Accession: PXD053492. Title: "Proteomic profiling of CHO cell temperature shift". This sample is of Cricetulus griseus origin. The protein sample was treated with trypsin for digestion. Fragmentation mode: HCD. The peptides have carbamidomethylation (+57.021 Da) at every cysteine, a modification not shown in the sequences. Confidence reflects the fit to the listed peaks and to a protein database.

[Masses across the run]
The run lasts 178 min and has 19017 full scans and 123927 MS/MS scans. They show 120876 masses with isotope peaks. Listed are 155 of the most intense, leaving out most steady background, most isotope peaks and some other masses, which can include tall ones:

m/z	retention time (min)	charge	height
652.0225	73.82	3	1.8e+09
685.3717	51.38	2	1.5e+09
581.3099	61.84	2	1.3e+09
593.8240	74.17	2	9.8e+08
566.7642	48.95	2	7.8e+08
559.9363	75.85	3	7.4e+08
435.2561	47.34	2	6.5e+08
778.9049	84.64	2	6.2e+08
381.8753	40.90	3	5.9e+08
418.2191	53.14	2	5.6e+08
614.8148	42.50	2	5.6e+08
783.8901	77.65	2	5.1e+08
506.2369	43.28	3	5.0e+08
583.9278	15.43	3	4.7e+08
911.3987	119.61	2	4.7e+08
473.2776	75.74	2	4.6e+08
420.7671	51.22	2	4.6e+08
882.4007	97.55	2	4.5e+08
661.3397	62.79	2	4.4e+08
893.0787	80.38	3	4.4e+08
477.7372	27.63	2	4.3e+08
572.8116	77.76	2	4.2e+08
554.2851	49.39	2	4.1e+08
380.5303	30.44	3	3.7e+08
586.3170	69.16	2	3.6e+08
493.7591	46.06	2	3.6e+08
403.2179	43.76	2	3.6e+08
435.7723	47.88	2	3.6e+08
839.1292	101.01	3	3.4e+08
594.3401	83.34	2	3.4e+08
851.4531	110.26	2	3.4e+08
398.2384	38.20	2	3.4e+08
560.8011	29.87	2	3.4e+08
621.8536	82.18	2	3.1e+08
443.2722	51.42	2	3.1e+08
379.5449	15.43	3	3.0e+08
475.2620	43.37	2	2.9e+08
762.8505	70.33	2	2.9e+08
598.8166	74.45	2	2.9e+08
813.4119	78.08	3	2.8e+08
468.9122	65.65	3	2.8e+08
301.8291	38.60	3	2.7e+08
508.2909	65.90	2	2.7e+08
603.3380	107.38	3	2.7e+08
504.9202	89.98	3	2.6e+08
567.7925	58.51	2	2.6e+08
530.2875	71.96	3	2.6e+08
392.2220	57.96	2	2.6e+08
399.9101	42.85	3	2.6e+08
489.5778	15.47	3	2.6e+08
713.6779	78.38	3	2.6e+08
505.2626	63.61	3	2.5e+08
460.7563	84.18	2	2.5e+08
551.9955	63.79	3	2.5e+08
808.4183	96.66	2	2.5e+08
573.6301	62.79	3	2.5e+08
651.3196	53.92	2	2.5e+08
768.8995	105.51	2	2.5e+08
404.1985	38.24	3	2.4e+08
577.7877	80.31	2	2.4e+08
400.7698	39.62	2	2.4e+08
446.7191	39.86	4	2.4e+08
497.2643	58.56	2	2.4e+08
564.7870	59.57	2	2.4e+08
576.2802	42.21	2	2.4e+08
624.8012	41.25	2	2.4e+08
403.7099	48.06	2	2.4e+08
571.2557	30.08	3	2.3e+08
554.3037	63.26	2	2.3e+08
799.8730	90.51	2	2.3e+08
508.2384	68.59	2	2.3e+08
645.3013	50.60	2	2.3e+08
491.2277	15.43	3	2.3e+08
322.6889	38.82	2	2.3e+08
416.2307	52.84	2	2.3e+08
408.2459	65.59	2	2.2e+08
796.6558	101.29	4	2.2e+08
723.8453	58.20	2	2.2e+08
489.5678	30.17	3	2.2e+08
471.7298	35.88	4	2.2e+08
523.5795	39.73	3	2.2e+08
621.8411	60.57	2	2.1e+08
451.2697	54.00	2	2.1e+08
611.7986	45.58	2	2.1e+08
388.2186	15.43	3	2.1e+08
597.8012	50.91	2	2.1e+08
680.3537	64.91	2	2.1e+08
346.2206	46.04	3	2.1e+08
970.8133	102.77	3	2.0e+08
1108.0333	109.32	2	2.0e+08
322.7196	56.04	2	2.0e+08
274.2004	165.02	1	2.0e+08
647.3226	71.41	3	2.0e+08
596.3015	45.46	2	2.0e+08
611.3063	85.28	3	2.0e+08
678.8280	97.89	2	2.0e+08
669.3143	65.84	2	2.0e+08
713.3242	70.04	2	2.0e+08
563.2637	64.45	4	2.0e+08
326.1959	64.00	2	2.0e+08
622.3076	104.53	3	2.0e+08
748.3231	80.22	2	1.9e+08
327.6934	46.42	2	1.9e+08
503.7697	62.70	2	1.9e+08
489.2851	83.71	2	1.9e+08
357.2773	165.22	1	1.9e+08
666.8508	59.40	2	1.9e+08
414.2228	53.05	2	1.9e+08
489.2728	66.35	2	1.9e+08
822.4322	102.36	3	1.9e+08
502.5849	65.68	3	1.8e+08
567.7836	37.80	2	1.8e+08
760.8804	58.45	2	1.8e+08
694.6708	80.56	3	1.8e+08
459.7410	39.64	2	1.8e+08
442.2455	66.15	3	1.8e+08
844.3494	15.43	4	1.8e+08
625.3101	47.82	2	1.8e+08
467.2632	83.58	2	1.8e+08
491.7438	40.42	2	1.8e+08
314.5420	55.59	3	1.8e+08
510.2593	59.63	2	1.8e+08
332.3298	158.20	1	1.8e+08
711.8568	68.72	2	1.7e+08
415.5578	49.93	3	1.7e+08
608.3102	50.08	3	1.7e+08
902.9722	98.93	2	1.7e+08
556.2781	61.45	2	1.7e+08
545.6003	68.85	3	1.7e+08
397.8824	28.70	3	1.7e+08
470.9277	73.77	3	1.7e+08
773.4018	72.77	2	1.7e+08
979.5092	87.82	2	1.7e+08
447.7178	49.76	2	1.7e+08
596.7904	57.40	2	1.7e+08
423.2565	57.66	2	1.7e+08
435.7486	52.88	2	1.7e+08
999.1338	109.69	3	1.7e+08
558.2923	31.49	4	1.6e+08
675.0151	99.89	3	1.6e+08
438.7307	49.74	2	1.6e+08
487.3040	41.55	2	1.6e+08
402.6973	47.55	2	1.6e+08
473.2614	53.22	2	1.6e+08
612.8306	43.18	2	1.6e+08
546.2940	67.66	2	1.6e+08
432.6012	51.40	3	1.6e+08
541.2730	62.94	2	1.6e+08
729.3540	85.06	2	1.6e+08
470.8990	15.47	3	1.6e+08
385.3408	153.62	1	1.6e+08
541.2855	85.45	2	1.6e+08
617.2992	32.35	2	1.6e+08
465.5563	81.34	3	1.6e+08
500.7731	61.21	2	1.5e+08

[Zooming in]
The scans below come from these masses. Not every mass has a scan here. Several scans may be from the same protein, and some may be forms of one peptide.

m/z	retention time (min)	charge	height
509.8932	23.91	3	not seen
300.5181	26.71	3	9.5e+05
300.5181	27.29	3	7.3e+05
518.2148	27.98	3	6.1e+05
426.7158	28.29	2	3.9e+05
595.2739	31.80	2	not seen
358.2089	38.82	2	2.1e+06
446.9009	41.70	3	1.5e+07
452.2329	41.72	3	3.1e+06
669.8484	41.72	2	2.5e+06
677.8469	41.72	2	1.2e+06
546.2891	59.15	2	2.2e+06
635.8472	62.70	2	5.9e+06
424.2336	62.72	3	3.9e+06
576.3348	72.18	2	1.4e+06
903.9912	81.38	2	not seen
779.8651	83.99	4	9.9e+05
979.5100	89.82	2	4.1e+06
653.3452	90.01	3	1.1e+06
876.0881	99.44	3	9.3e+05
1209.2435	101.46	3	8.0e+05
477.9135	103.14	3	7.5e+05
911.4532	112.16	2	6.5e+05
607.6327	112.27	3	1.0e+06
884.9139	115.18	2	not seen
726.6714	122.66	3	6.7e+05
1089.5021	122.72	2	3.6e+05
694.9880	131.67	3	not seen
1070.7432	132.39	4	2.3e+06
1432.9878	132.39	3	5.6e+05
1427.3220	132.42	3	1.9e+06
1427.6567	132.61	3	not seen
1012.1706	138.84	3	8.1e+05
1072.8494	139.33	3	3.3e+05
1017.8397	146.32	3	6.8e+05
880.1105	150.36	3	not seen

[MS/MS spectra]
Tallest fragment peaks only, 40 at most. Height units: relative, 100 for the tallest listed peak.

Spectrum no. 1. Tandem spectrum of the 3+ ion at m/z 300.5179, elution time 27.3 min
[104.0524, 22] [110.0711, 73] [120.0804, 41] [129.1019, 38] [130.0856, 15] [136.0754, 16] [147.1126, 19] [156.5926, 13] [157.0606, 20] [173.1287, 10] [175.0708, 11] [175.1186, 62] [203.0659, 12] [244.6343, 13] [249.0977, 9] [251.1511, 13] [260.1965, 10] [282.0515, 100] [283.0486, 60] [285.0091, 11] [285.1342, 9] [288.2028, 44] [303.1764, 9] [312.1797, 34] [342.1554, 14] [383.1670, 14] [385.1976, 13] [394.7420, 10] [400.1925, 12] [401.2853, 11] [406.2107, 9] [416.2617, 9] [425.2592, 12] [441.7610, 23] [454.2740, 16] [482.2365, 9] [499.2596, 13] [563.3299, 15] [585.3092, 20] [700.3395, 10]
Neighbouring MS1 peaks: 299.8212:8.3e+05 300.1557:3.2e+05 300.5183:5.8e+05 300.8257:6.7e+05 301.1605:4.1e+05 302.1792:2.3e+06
Ion assignments: [(175.1186, "y1"), (288.2028, "y2"), (401.2853, "y3"), (400.1925, "b3"), (499.2596, "b4"), (383.1670, "b3-NH3"), (482.2365, "b4-NH3")]
Candidates: {"QRDVILR": 0.95}

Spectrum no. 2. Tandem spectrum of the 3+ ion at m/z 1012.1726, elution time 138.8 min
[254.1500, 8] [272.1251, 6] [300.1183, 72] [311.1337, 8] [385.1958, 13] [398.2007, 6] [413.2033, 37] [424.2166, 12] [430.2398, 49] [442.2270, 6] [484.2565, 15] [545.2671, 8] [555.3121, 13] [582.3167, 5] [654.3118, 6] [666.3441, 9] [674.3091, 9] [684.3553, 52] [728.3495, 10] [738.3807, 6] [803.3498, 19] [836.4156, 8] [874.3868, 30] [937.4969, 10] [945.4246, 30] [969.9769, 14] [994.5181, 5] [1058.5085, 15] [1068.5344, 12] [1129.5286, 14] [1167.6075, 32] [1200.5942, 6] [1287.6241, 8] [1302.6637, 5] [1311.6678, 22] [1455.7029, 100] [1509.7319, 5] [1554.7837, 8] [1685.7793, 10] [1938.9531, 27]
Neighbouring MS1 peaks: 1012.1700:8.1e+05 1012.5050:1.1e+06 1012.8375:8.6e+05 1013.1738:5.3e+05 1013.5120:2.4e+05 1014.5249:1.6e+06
Ion assignments: [(430.2398, "y4"), (545.2671, "y5"), (674.3091, "y6"), (803.3498, "y7"), (874.3868, "y8"), (945.4246, "y9"), (1058.5085, "y10"), (1200.5942, "y12"), (1287.6241, "y13"), (1455.7029, "y15"), (728.3495, "y15^2"), (1554.7837, "y16"), (1938.9531, "y20"), (969.9769, "y20^2"), (1311.6678, "y27^2"), (300.1183, "b3"), (413.2033, "b4"), (654.3118, "b7"), (836.4156, "b9-H2O"), (272.1251, "a3"), (254.1500, "PGV internal"), (398.2007, "PASAA internal"), (442.2270, "PGSSL internal"), (484.2565, "PGVMV internal"), (555.3121, "PGSSLL internal")]
Candidates: {"(+42.01)-AGELPGSSLLEPGVMVPASAALAAEEDPASR": 0.99}

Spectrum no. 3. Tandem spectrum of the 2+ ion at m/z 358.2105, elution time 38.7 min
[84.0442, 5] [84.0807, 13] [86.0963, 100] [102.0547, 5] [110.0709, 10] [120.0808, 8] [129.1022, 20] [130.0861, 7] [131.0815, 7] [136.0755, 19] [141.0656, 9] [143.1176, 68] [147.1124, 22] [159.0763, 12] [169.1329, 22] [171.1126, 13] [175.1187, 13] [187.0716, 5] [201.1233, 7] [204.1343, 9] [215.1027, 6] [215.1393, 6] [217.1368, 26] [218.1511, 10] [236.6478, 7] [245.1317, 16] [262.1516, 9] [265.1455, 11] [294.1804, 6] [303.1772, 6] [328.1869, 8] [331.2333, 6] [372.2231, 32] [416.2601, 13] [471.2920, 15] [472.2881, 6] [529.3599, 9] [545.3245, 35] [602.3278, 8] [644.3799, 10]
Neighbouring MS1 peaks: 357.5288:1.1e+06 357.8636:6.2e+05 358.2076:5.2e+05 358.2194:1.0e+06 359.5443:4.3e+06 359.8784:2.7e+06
Ion assignments: [(147.1124, "y1"), (204.1343, "y2"), (372.2231, "y4"), (471.2920, "y5"), (602.3278, "y6"), (245.1317, "b2"), (129.1022, "y1-H2O"), (130.0861, "y1-NH3"), (217.1368, "a2"), (84.0807, "imm K-NH3"), (86.0963, "imm L/I")]
Candidates: {"LMVPAGK": 0.90}

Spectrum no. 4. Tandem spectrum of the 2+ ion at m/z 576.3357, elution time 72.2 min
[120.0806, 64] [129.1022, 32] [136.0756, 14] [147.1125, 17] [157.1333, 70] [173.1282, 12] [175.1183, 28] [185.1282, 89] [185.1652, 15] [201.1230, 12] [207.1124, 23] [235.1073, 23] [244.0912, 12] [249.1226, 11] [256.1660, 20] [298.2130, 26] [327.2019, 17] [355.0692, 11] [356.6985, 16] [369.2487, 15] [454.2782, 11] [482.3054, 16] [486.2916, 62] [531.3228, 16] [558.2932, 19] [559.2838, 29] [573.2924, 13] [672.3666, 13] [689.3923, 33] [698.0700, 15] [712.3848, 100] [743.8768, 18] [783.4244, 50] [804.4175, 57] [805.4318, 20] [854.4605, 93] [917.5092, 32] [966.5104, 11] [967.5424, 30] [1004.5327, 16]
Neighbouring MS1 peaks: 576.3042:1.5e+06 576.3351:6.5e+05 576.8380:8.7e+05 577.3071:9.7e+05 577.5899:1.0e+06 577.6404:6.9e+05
Ion assignments: [(147.1125, "y1"), (486.2916, "y4"), (712.3848, "y6"), (356.6985, "y6^2"), (783.4244, "y7"), (854.4605, "y8"), (967.5424, "y9"), (185.1282, "b2"), (298.2130, "b3"), (369.2487, "b4"), (129.1022, "y1-H2O"), (157.1333, "a2"), (256.1660, "IAA internal")]
Candidates: {"ALIAAPEPELK": 0.99}
Another precursor seems to contribute: FSIDSATGVVR, 2+, precursor 576.30. Ions: y1 175.1183, b2 235.1073, y5 531.3228, y7 689.3923, y8 804.4175, y9 917.5092, y10 1004.5327

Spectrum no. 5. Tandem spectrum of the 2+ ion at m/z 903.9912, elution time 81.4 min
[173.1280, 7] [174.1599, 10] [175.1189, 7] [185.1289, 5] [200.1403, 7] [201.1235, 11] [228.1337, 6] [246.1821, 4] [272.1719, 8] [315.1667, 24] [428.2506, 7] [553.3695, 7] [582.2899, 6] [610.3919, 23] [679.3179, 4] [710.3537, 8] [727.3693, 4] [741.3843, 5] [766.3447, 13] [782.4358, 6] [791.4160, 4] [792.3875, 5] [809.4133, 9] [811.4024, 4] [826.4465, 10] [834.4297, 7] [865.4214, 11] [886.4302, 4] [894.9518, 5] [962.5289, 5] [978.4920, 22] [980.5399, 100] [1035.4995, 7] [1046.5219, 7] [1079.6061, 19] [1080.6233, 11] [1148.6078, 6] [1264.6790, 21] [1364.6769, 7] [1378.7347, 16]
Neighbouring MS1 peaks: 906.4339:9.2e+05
Ion assignments: [(246.1821, "y2"), (553.3695, "y5"), (610.3919, "y6"), (782.4358, "y8"), (980.5399, "y10"), (1079.6061, "y11"), (1264.6790, "y13"), (1378.7347, "y14"), (201.1235, "b2"), (315.1667, "b3"), (428.2506, "b4"), (727.3693, "b7"), (826.4465, "b8"), (962.5289, "y10-H2O"), (582.2899, "b6-NH3"), (710.3537, "b7-NH3"), (809.4133, "b8-NH3"), (173.1280, "a2"), (200.1403, "LN-CO internal"), (228.1337, "LN internal")]
Candidates: {"SLNINGQVPTGDGPPLVK isolated at M+1": 0.99}

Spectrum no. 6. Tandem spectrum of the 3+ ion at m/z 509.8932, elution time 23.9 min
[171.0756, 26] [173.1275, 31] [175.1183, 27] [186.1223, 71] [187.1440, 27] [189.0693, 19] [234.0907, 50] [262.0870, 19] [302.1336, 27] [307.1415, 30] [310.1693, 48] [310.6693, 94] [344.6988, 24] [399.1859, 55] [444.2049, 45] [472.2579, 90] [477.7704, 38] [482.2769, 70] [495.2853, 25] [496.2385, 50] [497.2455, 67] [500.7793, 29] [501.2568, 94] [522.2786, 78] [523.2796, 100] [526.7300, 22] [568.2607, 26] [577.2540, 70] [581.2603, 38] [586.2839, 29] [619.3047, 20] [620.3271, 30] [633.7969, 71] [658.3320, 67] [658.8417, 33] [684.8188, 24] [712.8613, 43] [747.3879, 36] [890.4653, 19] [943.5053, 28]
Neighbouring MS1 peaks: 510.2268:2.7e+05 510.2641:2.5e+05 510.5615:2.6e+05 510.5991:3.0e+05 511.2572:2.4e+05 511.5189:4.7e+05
Ion assignments: [(307.1415, "y2"), (444.2049, "y3"), (581.2603, "y4"), (526.7300, "y8^2"), (577.2540, "y9^2"), (633.7969, "y10^2"), (262.0870, "b2"), (234.0907, "a2")]
Candidates: {"CTLTDNEIHHCK": 0.99}

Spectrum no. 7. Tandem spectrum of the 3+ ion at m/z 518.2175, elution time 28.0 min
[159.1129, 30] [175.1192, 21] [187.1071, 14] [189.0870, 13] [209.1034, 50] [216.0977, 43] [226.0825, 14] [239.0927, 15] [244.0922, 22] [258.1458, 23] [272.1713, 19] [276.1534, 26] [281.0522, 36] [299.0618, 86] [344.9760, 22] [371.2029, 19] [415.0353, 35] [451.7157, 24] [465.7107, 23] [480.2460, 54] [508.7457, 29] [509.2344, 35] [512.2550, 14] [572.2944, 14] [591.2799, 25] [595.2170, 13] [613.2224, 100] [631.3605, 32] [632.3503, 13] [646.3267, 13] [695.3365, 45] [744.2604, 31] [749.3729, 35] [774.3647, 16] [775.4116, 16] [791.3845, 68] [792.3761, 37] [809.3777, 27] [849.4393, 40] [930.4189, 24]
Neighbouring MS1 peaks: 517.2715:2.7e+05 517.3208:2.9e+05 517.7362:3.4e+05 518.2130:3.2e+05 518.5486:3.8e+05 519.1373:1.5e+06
Ion assignments: [(276.1534, "y2"), (480.2460, "y4"), (695.3365, "y6"), (809.3777, "y7"), (209.1034, "b2"), (613.2224, "b6"), (744.2604, "b7"), (258.1458, "y2-H2O"), (591.2799, "y5-NH3"), (595.2170, "b6-H2O")]
Candidates: {"AHDSSDMNSQGFEK": 0.90}

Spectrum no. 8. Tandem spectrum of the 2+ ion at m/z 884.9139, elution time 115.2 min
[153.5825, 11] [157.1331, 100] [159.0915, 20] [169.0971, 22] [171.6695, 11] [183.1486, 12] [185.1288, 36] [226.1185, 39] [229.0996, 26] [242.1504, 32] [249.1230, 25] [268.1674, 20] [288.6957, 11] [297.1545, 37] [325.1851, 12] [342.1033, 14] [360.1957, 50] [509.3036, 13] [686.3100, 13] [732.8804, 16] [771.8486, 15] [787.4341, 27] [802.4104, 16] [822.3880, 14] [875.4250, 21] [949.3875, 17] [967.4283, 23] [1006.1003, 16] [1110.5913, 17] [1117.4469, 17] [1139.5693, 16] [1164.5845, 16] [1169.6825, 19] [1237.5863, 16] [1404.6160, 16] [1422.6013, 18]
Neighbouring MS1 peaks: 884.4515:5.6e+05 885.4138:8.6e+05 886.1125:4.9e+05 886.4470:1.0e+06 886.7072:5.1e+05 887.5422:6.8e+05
Ion assignments: none
Candidates: unassigned

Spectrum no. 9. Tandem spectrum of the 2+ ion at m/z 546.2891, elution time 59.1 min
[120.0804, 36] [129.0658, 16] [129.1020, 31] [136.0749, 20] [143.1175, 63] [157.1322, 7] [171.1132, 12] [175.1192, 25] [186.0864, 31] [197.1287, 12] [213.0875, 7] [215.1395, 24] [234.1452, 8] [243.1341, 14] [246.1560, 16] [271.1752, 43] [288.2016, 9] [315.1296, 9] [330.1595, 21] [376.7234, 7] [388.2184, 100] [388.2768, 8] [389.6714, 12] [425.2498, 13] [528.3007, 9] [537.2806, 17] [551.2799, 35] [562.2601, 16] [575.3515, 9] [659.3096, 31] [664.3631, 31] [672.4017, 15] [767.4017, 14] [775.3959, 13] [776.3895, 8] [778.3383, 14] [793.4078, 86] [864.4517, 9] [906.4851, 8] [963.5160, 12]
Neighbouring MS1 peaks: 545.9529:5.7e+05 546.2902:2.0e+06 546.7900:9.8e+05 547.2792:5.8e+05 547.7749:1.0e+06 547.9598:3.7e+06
Ion assignments: [(234.1452, "y2"), (388.2184, "y4"), (551.2799, "y5"), (664.3631, "y6"), (793.4078, "y7"), (906.4851, "y8"), (963.5160, "y9"), (129.0658, "b2"), (186.0864, "b3"), (129.1020, "y1-H2O"), (775.3959, "y7-H2O"), (776.3895, "y7-NH3"), (537.2806, "precursor-H2O^2"), (143.1175, "GI-CO internal"), (171.1132, "GI internal"), (215.1395, "IE-CO internal"), (243.1341, "IE internal"), (136.0749, "imm Y")]
Candidates: {"GAGIEIYPGSK": 0.99}

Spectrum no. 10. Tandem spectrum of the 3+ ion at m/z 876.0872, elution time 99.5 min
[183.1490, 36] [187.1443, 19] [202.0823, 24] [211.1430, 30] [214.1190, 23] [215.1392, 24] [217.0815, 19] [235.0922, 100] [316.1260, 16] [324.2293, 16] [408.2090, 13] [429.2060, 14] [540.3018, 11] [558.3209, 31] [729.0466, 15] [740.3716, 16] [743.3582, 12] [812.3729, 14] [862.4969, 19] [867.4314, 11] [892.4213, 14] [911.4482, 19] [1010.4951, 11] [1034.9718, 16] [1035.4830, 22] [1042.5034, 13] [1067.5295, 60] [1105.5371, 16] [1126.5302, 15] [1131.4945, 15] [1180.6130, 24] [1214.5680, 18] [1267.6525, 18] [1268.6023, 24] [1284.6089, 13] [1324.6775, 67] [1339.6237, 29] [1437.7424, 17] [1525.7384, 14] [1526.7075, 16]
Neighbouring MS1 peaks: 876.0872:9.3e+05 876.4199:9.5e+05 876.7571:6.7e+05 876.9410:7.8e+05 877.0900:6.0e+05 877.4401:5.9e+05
Ion assignments: [(235.0922, "y2"), (558.3209, "y5"), (214.1190, "b2"), (1105.5371, "b10"), (1268.6023, "b11"), (1339.6237, "b12"), (1525.7384, "b13"), (1034.9718, "b19^2"), (217.0815, "y2-H2O"), (540.3018, "y5-H2O"), (1042.5034, "y19-NH3^2"), (324.2293, "PIL internal")]
Candidates: {"VNPSQTHNNLYAWGQETGAPILTD": 0.90}

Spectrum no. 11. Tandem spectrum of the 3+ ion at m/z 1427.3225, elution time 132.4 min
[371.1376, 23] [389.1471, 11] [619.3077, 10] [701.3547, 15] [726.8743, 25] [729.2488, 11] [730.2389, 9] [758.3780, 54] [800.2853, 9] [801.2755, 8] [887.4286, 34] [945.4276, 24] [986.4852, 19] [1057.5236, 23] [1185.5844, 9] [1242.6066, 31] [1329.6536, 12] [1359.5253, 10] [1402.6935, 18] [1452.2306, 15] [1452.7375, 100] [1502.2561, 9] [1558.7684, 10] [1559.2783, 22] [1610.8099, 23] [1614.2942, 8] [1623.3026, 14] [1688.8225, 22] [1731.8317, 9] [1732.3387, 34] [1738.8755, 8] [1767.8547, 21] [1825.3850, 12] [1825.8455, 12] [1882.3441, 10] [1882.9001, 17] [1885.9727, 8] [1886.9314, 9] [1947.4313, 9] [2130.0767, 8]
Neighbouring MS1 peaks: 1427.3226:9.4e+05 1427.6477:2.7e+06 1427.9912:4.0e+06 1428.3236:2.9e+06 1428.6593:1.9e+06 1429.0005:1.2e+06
Ion assignments: [(701.3547, "y6"), (758.3780, "y7"), (887.4286, "y8"), (986.4852, "y9"), (1057.5236, "y10"), (1185.5844, "y11"), (1242.6066, "y12"), (1452.7375, "y14"), (726.8743, "y14^2"), (1610.8099, "y16"), (1738.8755, "y17"), (1402.6935, "y26^2"), (1452.2306, "y27^2"), (1558.7684, "y29^2"), (1731.8317, "y32^2"), (389.1471, "b3"), (1882.3441, "b35^2"), (1614.2942, "y30-NH3^2"), (371.1376, "b3-H2O"), (729.2488, "b6-H2O"), (730.2389, "b6-NH3"), (800.2853, "b7-H2O"), (801.2755, "b7-NH3"), (1359.5253, "b12-H2O"), (1559.2783, "y29^2 M+1"), (1732.3387, "y32^2 M+1")]
Candidates: {"EMQENDASMQNVVFDYLHATAFQGTPLGQAVEGPSENVR": 0.90}

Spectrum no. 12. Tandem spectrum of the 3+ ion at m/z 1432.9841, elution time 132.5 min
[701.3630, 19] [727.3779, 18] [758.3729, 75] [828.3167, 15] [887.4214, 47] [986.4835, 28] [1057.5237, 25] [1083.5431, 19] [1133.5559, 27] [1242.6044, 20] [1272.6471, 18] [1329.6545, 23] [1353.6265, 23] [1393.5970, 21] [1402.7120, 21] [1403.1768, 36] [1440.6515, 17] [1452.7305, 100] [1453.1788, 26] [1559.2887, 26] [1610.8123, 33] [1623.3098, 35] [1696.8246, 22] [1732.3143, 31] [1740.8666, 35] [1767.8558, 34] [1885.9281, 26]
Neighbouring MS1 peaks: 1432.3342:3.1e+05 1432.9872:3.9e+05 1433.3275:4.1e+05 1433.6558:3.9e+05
Ion assignments: [(701.3630, "y6"), (758.3729, "y7"), (887.4214, "y8"), (986.4835, "y9"), (1057.5237, "y10"), (1242.6044, "y12"), (1452.7305, "y14"), (1610.8123, "y16"), (1885.9281, "y18"), (1133.5559, "y22^2"), (1402.7120, "y26^2"), (1559.2887, "y29^2"), (1623.3098, "y30^2"), (1732.3143, "y32^2"), (1767.8558, "y33^2")]
Candidates: {"EM(+15.99)QENDASMQN(+0.98)VVFDYLHATAFQGTPLGQAVEGPSENVR": 0.20, "EM(+15.99)QENDASMQNVVFDYLHATAFQ(+0.98)GTPLGQAVEGPSENVR": 0.20, "EM(+15.99)QENDASMQ(+0.98)NVVFDYLHATAFQGTPLGQAVEGPSENVR": 0.10}
Same sequence; the site is what is uncertain.

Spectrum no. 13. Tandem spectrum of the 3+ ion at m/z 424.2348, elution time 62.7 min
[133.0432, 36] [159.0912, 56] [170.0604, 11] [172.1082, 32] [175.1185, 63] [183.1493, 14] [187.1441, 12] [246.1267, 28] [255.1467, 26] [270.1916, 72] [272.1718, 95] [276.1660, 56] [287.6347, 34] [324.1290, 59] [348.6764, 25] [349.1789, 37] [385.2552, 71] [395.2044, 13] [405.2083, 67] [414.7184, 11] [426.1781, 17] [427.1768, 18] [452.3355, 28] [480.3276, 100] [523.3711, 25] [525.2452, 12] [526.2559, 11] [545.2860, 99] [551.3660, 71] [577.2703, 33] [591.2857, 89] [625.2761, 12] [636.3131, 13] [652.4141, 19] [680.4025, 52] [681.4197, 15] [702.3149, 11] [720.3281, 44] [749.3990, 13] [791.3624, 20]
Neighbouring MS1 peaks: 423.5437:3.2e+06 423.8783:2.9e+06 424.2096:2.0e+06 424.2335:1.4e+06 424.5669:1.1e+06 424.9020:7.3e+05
Ion assignments: [(175.1185, "y1"), (276.1660, "y2"), (405.2083, "y3"), (591.2857, "y4"), (720.3281, "y5"), (791.3624, "y6"), (270.1916, "b2"), (480.3276, "b4"), (551.3660, "b5"), (680.4025, "b6"), (287.6347, "y4-NH3^2"), (702.3149, "y5-H2O"), (452.3355, "a4"), (523.3711, "a5"), (652.4141, "a6"), (159.0912, "imm W")]
Candidates: {"RIPLAEWETR": 0.99}
Another precursor seems to contribute: GEHVPGFCLPR, 3+, precursor 423.54. Ions: y2 272.1718, b3 324.1290, y3 385.2552, y4 545.2860, b6 577.2703

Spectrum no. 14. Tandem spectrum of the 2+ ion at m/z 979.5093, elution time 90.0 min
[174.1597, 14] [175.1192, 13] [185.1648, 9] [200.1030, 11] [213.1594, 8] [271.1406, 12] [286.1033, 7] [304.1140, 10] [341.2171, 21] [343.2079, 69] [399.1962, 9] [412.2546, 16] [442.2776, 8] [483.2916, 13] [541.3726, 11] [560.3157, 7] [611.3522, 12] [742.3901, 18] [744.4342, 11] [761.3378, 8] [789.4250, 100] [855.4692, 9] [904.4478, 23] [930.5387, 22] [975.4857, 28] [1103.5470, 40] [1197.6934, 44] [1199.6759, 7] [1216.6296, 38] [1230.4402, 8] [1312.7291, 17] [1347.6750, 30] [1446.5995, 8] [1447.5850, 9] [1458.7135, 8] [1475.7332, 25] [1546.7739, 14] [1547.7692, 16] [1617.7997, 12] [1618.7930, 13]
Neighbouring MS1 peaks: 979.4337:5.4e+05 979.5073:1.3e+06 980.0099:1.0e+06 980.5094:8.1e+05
Ion assignments: [(175.1192, "y1"), (343.2079, "y3"), (442.2776, "y4"), (789.4250, "y7"), (904.4478, "y8"), (975.4857, "y9"), (1103.5470, "y10"), (1216.6296, "y11"), (1347.6750, "y12"), (1475.7332, "y13"), (1546.7739, "y14"), (1617.7997, "y15"), (213.1594, "b2"), (341.2171, "b3"), (412.2546, "b4"), (483.2916, "b5"), (611.3522, "b6"), (742.3901, "b7"), (855.4692, "b8"), (1458.7135, "y13-NH3"), (185.1648, "a2"), (200.1030, "QA internal"), (271.1406, "QAA internal"), (399.1962, "QAAQ internal"), (1547.7692, "y14 M+1"), (1618.7930, "y15 M+1")]
Candidates: {"LVQAAQMLQADPYSVPAR": 0.99}

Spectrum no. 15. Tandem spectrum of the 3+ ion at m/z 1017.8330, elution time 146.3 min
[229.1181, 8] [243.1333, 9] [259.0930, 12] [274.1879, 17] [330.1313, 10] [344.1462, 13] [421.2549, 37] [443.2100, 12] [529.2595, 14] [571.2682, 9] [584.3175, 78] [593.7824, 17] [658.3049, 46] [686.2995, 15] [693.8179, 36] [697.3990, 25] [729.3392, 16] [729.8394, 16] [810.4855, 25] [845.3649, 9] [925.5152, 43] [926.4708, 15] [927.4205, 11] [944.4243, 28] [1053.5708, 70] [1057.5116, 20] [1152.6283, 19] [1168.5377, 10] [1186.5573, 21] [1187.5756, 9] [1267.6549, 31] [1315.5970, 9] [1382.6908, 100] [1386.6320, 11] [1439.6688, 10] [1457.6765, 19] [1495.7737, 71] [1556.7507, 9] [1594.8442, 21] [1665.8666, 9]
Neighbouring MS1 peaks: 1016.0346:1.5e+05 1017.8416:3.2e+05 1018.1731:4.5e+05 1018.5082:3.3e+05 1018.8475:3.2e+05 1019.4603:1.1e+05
Ion assignments: [(274.1879, "y2"), (421.2549, "y3"), (584.3175, "y4"), (697.3990, "y5"), (810.4855, "y6"), (925.5152, "y7"), (1053.5708, "y8"), (1152.6283, "y9"), (1267.6549, "y10"), (1382.6908, "y11"), (1495.7737, "y12"), (1594.8442, "y13"), (1665.8666, "y14"), (229.1181, "b2"), (845.3649, "b8"), (944.4243, "b9"), (1057.5116, "b10"), (1186.5573, "b11"), (1315.5970, "b12"), (1386.6320, "b13"), (1457.6765, "b14"), (1556.7507, "b15"), (1168.5377, "b11-H2O"), (1439.6688, "b14-H2O"), (243.1333, "LE internal"), (259.0930, "EE internal"), (330.1313, "EEA internal"), (344.1462, "LDD internal"), (443.2100, "LEEA internal")]
Candidates: {"DLGTQENSVLEEAAVLDDVQDLIYFVR": 0.90}

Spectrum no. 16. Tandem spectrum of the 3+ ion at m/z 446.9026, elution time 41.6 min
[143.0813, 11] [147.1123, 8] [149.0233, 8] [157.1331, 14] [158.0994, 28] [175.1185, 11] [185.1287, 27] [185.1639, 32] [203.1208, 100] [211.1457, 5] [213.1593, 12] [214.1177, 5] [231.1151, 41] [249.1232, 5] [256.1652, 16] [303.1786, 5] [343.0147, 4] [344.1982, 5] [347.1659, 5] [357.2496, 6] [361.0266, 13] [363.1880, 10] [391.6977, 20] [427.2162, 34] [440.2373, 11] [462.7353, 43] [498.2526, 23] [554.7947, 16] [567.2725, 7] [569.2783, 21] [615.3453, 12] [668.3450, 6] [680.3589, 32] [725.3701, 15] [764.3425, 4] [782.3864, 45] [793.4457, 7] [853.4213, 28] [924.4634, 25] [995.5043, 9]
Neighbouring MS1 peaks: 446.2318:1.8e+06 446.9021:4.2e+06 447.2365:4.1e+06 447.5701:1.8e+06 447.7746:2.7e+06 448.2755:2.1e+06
Ion assignments: [(175.1185, "y1"), (303.1786, "y2"), (440.2373, "y3"), (569.2783, "y4"), (668.3450, "y5"), (725.3701, "y6"), (363.1880, "y6^2"), (782.3864, "y7"), (391.6977, "y7^2"), (853.4213, "y8"), (427.2162, "y8^2"), (924.4634, "y9"), (462.7353, "y9^2"), (995.5043, "y10"), (498.2526, "y10^2"), (554.7947, "y11^2"), (231.1151, "b2"), (344.1982, "b3"), (203.1208, "a2"), (143.0813, "AA internal"), (157.1331, "LA-CO internal"), (185.1287, "LA internal"), (185.1639, "VL-CO internal"), (213.1593, "VL internal"), (214.1177, "AAA internal"), (256.1652, "LAA internal")]
Candidates: {"MVLAAAGGVEHQR": 0.99}

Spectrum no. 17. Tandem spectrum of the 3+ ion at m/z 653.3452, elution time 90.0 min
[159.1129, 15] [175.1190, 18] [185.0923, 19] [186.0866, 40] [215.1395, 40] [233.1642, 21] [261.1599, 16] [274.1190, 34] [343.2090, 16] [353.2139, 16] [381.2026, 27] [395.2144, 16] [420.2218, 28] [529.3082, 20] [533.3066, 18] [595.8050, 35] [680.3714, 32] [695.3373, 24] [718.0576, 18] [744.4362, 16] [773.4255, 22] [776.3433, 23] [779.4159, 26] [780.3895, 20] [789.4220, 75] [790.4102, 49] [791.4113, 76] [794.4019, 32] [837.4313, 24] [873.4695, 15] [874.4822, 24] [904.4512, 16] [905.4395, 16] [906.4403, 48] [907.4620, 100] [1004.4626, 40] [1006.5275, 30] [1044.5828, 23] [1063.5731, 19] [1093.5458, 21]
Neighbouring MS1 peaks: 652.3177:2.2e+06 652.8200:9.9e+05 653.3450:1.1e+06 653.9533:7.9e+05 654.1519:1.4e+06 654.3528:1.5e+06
Same neutral mass as scan 14, in a different charge state and at about the same time. The peaks in common include that scan's y1, y3, y7 and y8.
Ion assignments: [(175.1190, "y1"), (343.2090, "y3"), (529.3082, "y5"), (789.4220, "y7"), (395.2144, "y7^2"), (904.4512, "y8")]
Candidates: {"LVQAAQMLQADPYSVPAR": 0.90}

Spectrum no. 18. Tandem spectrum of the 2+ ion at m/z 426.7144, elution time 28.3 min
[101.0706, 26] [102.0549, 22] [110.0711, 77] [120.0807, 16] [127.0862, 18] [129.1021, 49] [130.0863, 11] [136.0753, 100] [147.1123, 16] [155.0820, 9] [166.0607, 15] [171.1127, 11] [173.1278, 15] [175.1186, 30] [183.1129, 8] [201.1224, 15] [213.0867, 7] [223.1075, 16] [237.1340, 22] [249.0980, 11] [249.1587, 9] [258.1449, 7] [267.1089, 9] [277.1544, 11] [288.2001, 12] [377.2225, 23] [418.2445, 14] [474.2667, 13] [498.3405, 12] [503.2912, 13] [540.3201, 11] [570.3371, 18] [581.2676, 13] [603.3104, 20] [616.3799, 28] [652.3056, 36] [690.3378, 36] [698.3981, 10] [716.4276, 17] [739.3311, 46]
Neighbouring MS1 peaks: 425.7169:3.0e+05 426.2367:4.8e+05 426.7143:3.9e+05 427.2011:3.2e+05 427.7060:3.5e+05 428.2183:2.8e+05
Ion assignments: [(175.1186, "y1"), (581.2676, "y5"), (652.3056, "y6"), (739.3311, "y7"), (201.1224, "b2"), (183.1129, "b2-H2O"), (173.1278, "a2")]
Candidates: {"ISASMSTR": 0.98}

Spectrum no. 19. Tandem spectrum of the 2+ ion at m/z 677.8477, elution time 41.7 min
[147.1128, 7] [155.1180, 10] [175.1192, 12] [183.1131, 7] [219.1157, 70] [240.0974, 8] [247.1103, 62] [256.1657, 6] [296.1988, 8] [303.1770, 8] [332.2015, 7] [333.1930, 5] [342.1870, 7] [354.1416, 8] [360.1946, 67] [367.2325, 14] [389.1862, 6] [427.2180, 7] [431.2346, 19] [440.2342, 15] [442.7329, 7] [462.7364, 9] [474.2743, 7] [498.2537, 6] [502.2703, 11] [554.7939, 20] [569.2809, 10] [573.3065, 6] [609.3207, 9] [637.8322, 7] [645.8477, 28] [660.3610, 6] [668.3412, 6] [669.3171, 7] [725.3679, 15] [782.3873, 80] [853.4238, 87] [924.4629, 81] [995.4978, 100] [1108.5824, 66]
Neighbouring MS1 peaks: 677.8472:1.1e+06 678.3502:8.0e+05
Compared with scan 16, this peptide measures about 15.99 Da heavier. The peaks in common include scan 16's y7, y8, y8^2, y9, y9^2, y10, y10^2 and y11^2. Shifted by that mass: scan 16's b2 to 247.1103, b3 to 360.1946.
Ion assignments: [(175.1192, "y1"), (303.1770, "y2"), (440.2342, "y3"), (569.2809, "y4"), (668.3412, "y5"), (725.3679, "y6"), (782.3873, "y7"), (853.4238, "y8"), (427.2180, "y8^2"), (924.4629, "y9"), (462.7364, "y9^2"), (995.4978, "y10"), (498.2537, "y10^2"), (1108.5824, "y11"), (554.7939, "y11^2"), (247.1103, "b2"), (360.1946, "b3"), (431.2346, "b4"), (502.2703, "b5"), (573.3065, "b6"), (183.1131, "b2-CH4SO"), (296.1988, "b3-CH4SO"), (342.1870, "b3-H2O"), (367.2325, "b4-CH4SO"), (219.1157, "a2"), (332.2015, "a3"), (474.2743, "a5"), (645.8477, "precursor-CH4SO^2"), (256.1657, "LAA internal")]
Candidates: {"M(+15.99)VLAAAGGVEHQR": 0.99}

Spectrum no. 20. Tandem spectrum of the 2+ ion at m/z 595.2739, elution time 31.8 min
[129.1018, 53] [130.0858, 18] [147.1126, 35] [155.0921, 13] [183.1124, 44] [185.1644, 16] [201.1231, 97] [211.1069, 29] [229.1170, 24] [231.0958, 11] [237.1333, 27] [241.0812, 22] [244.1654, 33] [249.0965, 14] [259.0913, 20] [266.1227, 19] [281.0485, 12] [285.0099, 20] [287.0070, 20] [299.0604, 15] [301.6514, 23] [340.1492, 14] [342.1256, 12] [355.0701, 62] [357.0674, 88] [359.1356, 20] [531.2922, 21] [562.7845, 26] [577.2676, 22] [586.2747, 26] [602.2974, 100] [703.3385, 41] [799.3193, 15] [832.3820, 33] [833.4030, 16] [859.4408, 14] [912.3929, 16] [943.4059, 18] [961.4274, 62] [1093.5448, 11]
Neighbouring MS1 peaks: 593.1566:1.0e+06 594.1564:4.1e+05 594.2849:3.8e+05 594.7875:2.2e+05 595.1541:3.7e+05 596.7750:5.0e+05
Ion assignments: [(147.1126, "y1"), (244.1654, "y2"), (602.2974, "y5"), (301.6514, "y5^2"), (703.3385, "y6"), (832.3820, "y7"), (961.4274, "y8"), (229.1170, "b2"), (129.1018, "y1-H2O"), (130.0858, "y1-NH3"), (943.4059, "y8-H2O"), (211.1069, "b2-H2O"), (340.1492, "b3-H2O"), (201.1231, "a2"), (586.2747, "precursor-H2O^2"), (231.0958, "ET internal"), (241.0812, "EE-H2O internal"), (259.0913, "EE internal"), (359.1356, "TPC internal")]
Candidates: {"EVEETPCTPK": 0.99}

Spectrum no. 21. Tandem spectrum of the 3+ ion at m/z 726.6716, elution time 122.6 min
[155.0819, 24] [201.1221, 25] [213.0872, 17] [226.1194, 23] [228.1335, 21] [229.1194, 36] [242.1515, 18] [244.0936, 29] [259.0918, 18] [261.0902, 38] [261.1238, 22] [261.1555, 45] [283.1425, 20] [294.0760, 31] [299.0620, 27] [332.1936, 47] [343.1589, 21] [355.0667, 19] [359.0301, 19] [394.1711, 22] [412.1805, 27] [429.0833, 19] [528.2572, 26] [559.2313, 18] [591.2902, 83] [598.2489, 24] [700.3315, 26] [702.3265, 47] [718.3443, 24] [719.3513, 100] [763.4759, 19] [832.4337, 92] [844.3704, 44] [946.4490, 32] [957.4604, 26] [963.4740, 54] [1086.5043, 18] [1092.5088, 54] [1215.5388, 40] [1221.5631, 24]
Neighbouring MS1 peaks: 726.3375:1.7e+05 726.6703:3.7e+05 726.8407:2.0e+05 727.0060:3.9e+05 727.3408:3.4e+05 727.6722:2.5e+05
Ion assignments: [(261.1555, "y2"), (332.1936, "y3"), (591.2902, "y5"), (719.3513, "y6"), (832.4337, "y7"), (963.4740, "y8"), (1092.5088, "y9"), (1221.5631, "y10"), (559.2313, "b6"), (844.3704, "b9"), (957.4604, "b10"), (1086.5043, "b11"), (1215.5388, "b12"), (702.3265, "y6-NH3"), (946.4490, "y8-NH3"), (412.1805, "b5-H2O"), (598.2489, "b7-H2O"), (201.1221, "LD-CO internal"), (229.1194, "LD internal"), (242.1515, "LQ internal"), (259.0918, "EE internal"), (261.0902, "EM internal")]
Candidates: {"EAGATEGLDLEEMLQCVANK": 0.99}

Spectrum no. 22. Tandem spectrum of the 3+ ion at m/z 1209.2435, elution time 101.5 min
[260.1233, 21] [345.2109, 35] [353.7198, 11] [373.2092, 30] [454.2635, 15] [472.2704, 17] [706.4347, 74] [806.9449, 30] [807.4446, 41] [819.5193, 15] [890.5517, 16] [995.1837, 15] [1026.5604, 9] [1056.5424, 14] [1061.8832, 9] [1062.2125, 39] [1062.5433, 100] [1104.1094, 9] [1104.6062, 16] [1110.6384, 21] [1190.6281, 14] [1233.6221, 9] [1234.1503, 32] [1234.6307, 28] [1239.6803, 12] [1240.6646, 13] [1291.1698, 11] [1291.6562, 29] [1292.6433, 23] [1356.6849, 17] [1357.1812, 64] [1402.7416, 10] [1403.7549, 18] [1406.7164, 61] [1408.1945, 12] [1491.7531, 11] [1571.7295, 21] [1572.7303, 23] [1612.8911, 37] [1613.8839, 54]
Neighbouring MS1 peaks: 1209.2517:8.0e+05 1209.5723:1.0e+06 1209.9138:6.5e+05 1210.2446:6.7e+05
Ion assignments: none
Candidates: no peptide assigned

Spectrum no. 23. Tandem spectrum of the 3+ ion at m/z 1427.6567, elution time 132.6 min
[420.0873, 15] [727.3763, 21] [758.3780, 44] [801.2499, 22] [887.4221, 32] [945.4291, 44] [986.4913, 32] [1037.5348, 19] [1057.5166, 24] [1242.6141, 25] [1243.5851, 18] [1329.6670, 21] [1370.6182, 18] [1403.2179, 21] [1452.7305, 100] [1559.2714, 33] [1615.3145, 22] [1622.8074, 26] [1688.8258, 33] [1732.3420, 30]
Ion assignments: [(758.3780, "y7"), (887.4221, "y8"), (986.4913, "y9"), (1057.5166, "y10"), (1242.6141, "y12"), (1452.7305, "y14"), (1622.8074, "y30^2")]
Candidates: {"EMQENDASMQNVVFDYLHATAFQGTPLGQAVEGPSENVR isolated at M+1": 0.25, "EMQENDASMQN(+0.98)VVFDYLHATAFQGTPLGQAVEGPSENVR": 0.15, "EMQENDASMQNVVFDYLHATAFQ(+0.98)GTPLGQAVEGPSENVR": 0.10}

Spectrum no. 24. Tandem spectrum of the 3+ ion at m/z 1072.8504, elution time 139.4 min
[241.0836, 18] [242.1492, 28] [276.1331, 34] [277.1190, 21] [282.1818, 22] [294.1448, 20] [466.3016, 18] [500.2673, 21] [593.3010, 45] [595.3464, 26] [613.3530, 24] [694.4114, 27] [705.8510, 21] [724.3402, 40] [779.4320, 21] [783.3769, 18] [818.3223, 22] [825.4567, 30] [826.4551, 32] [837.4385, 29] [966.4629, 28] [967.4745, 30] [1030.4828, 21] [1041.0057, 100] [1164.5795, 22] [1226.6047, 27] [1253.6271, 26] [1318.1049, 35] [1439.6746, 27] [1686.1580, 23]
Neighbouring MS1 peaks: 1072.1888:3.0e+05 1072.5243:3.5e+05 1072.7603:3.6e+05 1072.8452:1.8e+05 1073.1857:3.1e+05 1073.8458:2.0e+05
Ion assignments: [(593.3010, "y5"), (724.3402, "y6"), (966.4629, "y8"), (1226.6047, "y10"), (1030.4828, "y17^2"), (500.2673, "b5"), (613.3530, "b6"), (595.3464, "b6-H2O"), (967.4745, "y8 M+1")]
Candidates: {"LSELGIIQADDNIMSQEMFIEIMGNQFK isolated at M+2": 0.75, "LSELGIIQADDN(+0.98)IMSQEMFIEIMGNQFK isolated at M+1": 0.10}
A deamidated peptide is hard to tell from a heavier isotope of the unmodified one.

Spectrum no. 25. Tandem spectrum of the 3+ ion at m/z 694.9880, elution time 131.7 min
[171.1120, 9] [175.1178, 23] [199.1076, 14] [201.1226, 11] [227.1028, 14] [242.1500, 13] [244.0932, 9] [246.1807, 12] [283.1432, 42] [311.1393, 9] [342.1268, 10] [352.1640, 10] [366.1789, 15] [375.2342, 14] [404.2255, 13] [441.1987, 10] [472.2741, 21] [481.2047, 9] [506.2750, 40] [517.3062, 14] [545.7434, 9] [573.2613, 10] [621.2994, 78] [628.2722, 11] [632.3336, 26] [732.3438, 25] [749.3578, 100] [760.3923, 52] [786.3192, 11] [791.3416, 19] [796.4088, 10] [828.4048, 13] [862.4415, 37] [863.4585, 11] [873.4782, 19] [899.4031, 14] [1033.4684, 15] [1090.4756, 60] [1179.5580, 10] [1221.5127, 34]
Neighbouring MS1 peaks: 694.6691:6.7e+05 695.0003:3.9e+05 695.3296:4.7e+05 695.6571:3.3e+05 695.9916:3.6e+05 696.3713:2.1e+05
Ion assignments: [(175.1178, "y1"), (375.2342, "y3"), (506.2750, "y4"), (621.2994, "y5"), (749.3578, "y6"), (862.4415, "y7"), (1179.5580, "y10"), (311.1393, "b2"), (791.3416, "b6"), (1033.4684, "b8"), (1090.4756, "b9"), (545.7434, "b9^2"), (1221.5127, "b10"), (732.3438, "y6-NH3"), (366.1789, "y6-H2O^2"), (283.1432, "a2"), (201.1226, "SI internal"), (242.1500, "LQ internal"), (244.0932, "QD internal"), (481.2047, "DVHE internal")]
Candidates: {"YFDVHELEGMLQDMSIR": 0.99}

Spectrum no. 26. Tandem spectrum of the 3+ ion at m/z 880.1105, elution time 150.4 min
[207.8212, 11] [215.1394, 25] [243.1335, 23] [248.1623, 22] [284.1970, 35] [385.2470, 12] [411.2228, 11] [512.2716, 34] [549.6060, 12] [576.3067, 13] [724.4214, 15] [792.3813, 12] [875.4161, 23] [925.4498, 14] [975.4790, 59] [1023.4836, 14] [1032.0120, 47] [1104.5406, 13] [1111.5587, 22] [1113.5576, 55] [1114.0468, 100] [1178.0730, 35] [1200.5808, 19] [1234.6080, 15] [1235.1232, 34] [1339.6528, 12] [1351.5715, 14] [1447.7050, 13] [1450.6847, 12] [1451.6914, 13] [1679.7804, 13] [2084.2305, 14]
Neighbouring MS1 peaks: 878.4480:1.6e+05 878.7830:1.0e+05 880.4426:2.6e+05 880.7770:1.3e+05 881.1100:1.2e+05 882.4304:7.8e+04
Ion assignments: [(248.1623, "y2"), (411.2228, "y3"), (512.2716, "y4"), (724.4214, "y6"), (1200.5808, "y10"), (1450.6847, "y12"), (875.4161, "y15^2"), (975.4790, "y17^2"), (1032.0120, "y18^2"), (1113.5576, "y19^2"), (1178.0730, "y20^2"), (1234.6080, "y21^2"), (284.1970, "b3"), (576.3067, "b5"), (1023.4836, "y18-NH3^2"), (1104.5406, "y19-H2O^2"), (215.1394, "LT internal"), (243.1335, "LE internal"), (385.2470, "LTVA internal"), (1451.6914, "y12 M+1")]
Candidates: {"GILEYLTVAEVVETMEDLVTYTK, carrying a sodium ion in place of a proton (+21.982 Da) at an undetermined site": 0.90}

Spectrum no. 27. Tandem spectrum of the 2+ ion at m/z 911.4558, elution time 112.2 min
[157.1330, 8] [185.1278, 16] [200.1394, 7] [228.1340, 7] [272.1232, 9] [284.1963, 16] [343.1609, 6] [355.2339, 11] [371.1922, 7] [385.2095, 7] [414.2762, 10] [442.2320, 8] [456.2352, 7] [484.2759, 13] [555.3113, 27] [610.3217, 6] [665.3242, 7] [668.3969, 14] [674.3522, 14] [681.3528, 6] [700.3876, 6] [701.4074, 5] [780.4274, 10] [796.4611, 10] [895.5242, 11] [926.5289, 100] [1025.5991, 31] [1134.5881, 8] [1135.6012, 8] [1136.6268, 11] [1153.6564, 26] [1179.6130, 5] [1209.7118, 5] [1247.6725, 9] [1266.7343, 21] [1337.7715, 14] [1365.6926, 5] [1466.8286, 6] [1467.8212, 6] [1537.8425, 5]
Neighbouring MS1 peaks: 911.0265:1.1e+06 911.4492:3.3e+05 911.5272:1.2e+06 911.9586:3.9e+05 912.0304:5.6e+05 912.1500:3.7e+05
Ion assignments: [(665.3242, "y6"), (1134.5881, "y10"), (1247.6725, "y11"), (1135.6012, "y10 M+1")]
Candidates: {"GNCEIINELLATSMQK isolated at M+1": 0.55, "NLSAAWYTQIPGMEIK": 0.20}
The evidence is split between these peptides.

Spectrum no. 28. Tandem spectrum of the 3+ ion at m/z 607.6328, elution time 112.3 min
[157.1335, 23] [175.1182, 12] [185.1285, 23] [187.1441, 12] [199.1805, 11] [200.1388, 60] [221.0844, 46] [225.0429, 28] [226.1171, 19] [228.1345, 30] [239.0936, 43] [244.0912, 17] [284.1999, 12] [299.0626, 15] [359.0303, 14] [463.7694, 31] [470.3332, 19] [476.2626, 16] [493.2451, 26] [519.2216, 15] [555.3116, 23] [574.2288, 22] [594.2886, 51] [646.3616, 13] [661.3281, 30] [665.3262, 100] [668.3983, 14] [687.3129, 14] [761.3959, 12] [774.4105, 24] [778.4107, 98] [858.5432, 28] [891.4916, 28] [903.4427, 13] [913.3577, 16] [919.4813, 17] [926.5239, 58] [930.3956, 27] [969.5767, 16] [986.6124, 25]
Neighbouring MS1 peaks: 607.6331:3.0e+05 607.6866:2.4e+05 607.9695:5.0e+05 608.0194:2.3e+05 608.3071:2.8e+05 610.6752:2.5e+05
Ion assignments: [(493.2451, "y4"), (594.2886, "y5"), (665.3262, "y6"), (778.4107, "y7"), (891.4916, "y8"), (574.2288, "b5"), (687.3129, "b6"), (930.3956, "b8"), (761.3959, "y7-NH3"), (913.3577, "b8-NH3")]
Candidates: {"GNCEIINELLATSMQK": 0.90}

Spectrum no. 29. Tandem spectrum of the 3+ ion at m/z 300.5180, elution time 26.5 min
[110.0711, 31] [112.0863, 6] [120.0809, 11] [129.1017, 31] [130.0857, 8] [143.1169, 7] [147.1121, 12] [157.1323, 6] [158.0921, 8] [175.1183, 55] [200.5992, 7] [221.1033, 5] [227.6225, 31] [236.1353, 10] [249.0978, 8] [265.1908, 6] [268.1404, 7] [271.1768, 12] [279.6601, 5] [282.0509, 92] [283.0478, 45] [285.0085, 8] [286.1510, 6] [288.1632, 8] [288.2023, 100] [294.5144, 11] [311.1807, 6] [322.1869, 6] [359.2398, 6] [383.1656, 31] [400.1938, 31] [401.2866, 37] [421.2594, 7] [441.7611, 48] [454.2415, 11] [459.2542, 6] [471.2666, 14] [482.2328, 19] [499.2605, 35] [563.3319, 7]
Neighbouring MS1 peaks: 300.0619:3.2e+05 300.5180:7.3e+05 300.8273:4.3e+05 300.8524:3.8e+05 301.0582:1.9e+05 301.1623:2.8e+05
The same precursor as scan 1. Shared peaks include that scan's b3, b4, y1, y2 and y3.
Ion assignments: [(175.1183, "y1"), (288.2023, "y2"), (401.2866, "y3"), (400.1938, "b3"), (200.5992, "b3^2"), (499.2605, "b4"), (158.0921, "y1-NH3"), (271.1768, "y2-NH3"), (268.1404, "b2-NH3"), (383.1656, "b3-NH3"), (482.2328, "b4-NH3"), (471.2666, "a4"), (294.5144, "precursor-H2O^3"), (112.0863, "imm R-NH3")]
Candidates: {"QRDVILR": 0.98}

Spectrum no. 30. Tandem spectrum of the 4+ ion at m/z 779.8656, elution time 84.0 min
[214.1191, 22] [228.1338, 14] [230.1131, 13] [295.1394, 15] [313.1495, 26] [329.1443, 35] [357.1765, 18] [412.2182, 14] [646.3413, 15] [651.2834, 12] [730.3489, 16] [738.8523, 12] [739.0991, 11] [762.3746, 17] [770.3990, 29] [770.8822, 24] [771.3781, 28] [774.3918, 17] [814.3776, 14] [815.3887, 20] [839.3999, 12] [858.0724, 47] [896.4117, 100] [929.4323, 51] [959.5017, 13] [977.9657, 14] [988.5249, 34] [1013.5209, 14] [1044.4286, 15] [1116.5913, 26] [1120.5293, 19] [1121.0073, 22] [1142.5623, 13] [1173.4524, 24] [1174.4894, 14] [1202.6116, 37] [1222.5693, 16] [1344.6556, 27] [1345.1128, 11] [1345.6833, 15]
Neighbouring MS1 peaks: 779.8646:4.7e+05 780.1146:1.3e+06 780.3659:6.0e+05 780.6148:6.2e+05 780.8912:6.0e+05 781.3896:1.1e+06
Ion assignments: [(814.3776, "y6"), (1044.4286, "y8"), (1173.4524, "y9"), (651.2834, "y10^2"), (977.9657, "y16^2"), (1120.5293, "y19^2"), (1222.5693, "y21^2"), (815.3887, "y21^3"), (858.0724, "y23^3"), (896.4117, "y24^3"), (929.4323, "y25^3"), (230.1131, "b3"), (730.3489, "b9"), (313.1495, "b4-H2O"), (412.2182, "b5-H2O")]
Candidates: {"GATTVDGAGFGIDRPAELSKEDDEYEAFR": 0.90}

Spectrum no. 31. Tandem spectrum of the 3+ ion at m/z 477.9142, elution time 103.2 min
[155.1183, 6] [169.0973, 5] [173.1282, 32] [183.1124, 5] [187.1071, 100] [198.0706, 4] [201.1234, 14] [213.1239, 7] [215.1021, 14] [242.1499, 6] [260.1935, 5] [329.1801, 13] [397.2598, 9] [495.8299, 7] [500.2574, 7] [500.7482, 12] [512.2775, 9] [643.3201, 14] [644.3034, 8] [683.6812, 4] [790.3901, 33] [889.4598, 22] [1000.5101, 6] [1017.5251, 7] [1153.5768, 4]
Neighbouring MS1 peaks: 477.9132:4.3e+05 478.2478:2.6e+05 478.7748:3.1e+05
Ion assignments: [(260.1935, "y2"), (397.2598, "y3"), (512.2775, "y4"), (643.3201, "y5"), (790.3901, "y6"), (889.4598, "y7"), (1017.5251, "y8"), (215.1021, "b2"), (1000.5101, "y8-NH3"), (500.2574, "y8-H2O^2"), (500.7482, "y8-NH3^2"), (187.1071, "a2"), (173.1282, "SL-CO internal"), (183.1124, "SL-H2O internal"), (201.1234, "SL internal"), (242.1499, "LQ internal"), (329.1801, "SLQ internal")]
Candidates: {"DVSLQVFMDHLK": 0.99}

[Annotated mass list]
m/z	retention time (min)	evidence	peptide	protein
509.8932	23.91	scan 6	CTLTDNEIHHCK	Shcbp1
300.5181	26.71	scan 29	QRDVILR	Cytochrome b-c1 complex subunit 1, mitochondrial (A0A8C2QNC2)
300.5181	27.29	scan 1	QRDVILR	Cytochrome b-c1 complex subunit 1, mitochondrial (A0A8C2QNC2)
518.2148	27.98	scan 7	AHDSSDMNSQGFEK	Mia3
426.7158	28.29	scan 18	ISASMSTR	Mia3
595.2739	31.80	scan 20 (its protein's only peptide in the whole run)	EVEETPCTPK	Tumor necrosis factor receptor superfamily member 10B (G3GUY9) (rests on one peptide)
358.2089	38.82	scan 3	LMVPAGK	Dhrs1
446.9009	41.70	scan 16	MVLAAAGGVEHQR	Cytochrome b-c1 complex subunit 1, mitochondrial (A0A8C2QNC2)
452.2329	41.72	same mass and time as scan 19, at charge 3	M(+15.99)VLAAAGGVEHQR	Cytochrome b-c1 complex subunit 1, mitochondrial (A0A8C2QNC2)
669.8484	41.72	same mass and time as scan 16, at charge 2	MVLAAAGGVEHQR	Cytochrome b-c1 complex subunit 1, mitochondrial (A0A8C2QNC2)
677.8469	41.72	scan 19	M(+15.99)VLAAAGGVEHQR	Cytochrome b-c1 complex subunit 1, mitochondrial (A0A8C2QNC2)
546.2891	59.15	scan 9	GAGIEIYPGSK	Shcbp1
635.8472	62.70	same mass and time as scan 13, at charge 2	RIPLAEWETR	Cytochrome b-c1 complex subunit 1, mitochondrial (A0A8C2QNC2)
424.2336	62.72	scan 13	RIPLAEWETR	Cytochrome b-c1 complex subunit 1, mitochondrial (A0A8C2QNC2)
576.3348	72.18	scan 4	ALIAAPEPELK	Protein 4.1 (A0A8C2MTZ7)
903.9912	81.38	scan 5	SLNINGQVPTGDGPPLVK isolated at M+1	Protein 4.1 (A0A8C2MTZ7)
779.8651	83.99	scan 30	GATTVDGAGFGIDRPAELSKEDDEYEAFR	Sugp1
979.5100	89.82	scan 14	LVQAAQMLQADPYSVPAR	Vcl
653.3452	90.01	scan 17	LVQAAQMLQADPYSVPAR	Vcl
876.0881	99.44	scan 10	VNPSQTHNNLYAWGQETGAPILTD	Sec23b
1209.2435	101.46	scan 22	unknown	-
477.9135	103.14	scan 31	DVSLQVFMDHLK	Sec23b
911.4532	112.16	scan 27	GNCEIINELLATSMQK isolated at M+1 (uncertain)	Shcbp1, if the peptide is right
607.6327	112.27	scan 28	GNCEIINELLATSMQK	Shcbp1
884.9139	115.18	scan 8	unknown	-
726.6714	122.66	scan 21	EAGATEGLDLEEMLQCVANK	Shcbp1
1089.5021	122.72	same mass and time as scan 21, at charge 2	EAGATEGLDLEEMLQCVANK	Shcbp1
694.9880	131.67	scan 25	YFDVHELEGMLQDMSIR	Mia3
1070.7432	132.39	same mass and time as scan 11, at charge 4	EMQENDASMQNVVFDYLHATAFQGTPLGQAVEGPSENVR	Cytochrome b-c1 complex subunit 1, mitochondrial (A0A8C2QNC2)
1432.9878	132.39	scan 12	EM(+15.99)QENDASMQN(+0.98)VVFDYLHATAFQGTPLGQAVEGPSENVR (only a guess)	Cytochrome b-c1 complex subunit 1, mitochondrial (A0A8C2QNC2), if the peptide is right
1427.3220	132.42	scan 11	EMQENDASMQNVVFDYLHATAFQGTPLGQAVEGPSENVR	Cytochrome b-c1 complex subunit 1, mitochondrial (A0A8C2QNC2)
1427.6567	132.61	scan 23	EMQENDASMQNVVFDYLHATAFQGTPLGQAVEGPSENVR isolated at M+1 (only a guess)	Cytochrome b-c1 complex subunit 1, mitochondrial (A0A8C2QNC2), if the peptide is right
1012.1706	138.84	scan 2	(+42.01)-AGELPGSSLLEPGVMVPASAALAAEEDPASR	Shcbp1
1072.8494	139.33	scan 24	LSELGIIQADDNIMSQEMFIEIMGNQFK isolated at M+2 (uncertain)	Shcbp1
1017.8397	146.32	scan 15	DLGTQENSVLEEAAVLDDVQDLIYFVR	Mia3
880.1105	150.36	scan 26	GILEYLTVAEVVETMEDLVTYTK plus a sodium ion in place of a proton (+21.982 Da), site not determined	Vcl

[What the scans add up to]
- Scans 1, 11, 13, 16, 19 and 29: 4 peptides of Cytochrome b-c1 complex subunit 1, mitochondrial (LOC100766805, A0A8C2QNC2). These scans cover residues 164-209, 229-241 and 423-432 of its 480 residues. Scans 12 and 23 may belong here too.
- Scans 2, 6, 9, 21, 24 and 28: 6 peptides of SHC SH2 domain-binding protein 1 (Shcbp1, G3I3N1). These scans cover residues 2-32, 489-511, 573-592, 607-622 and 629-656 of its 668 residues. Scan 27 may belong here too.
- Scans 4 and 5: 2 peptides of Protein 4.1 (A0A8C2MTZ7). These scans cover residues 131-141 and 709-726 of its 857 residues.
- Scans 7, 15, 18 and 25: 4 peptides of Transport and Golgi organization protein 1 homolog (Mia3, A0A9J7JJW1). These scans cover residues 717-730, 909-925, 970-996 and 1506-1513 of its 1957 residues.
- Scans 10 and 31: 2 peptides of Protein transport protein SEC23 (Sec23b, A0A3L7HE66). These scans cover residues 724-759 of its 767 residues.
- Scans 14, 17 and 26: 2 peptides of Vinculin (Vcl, A0A8C2MQX8). These scans cover residues 88-105 and 140-162 of its 1134 residues.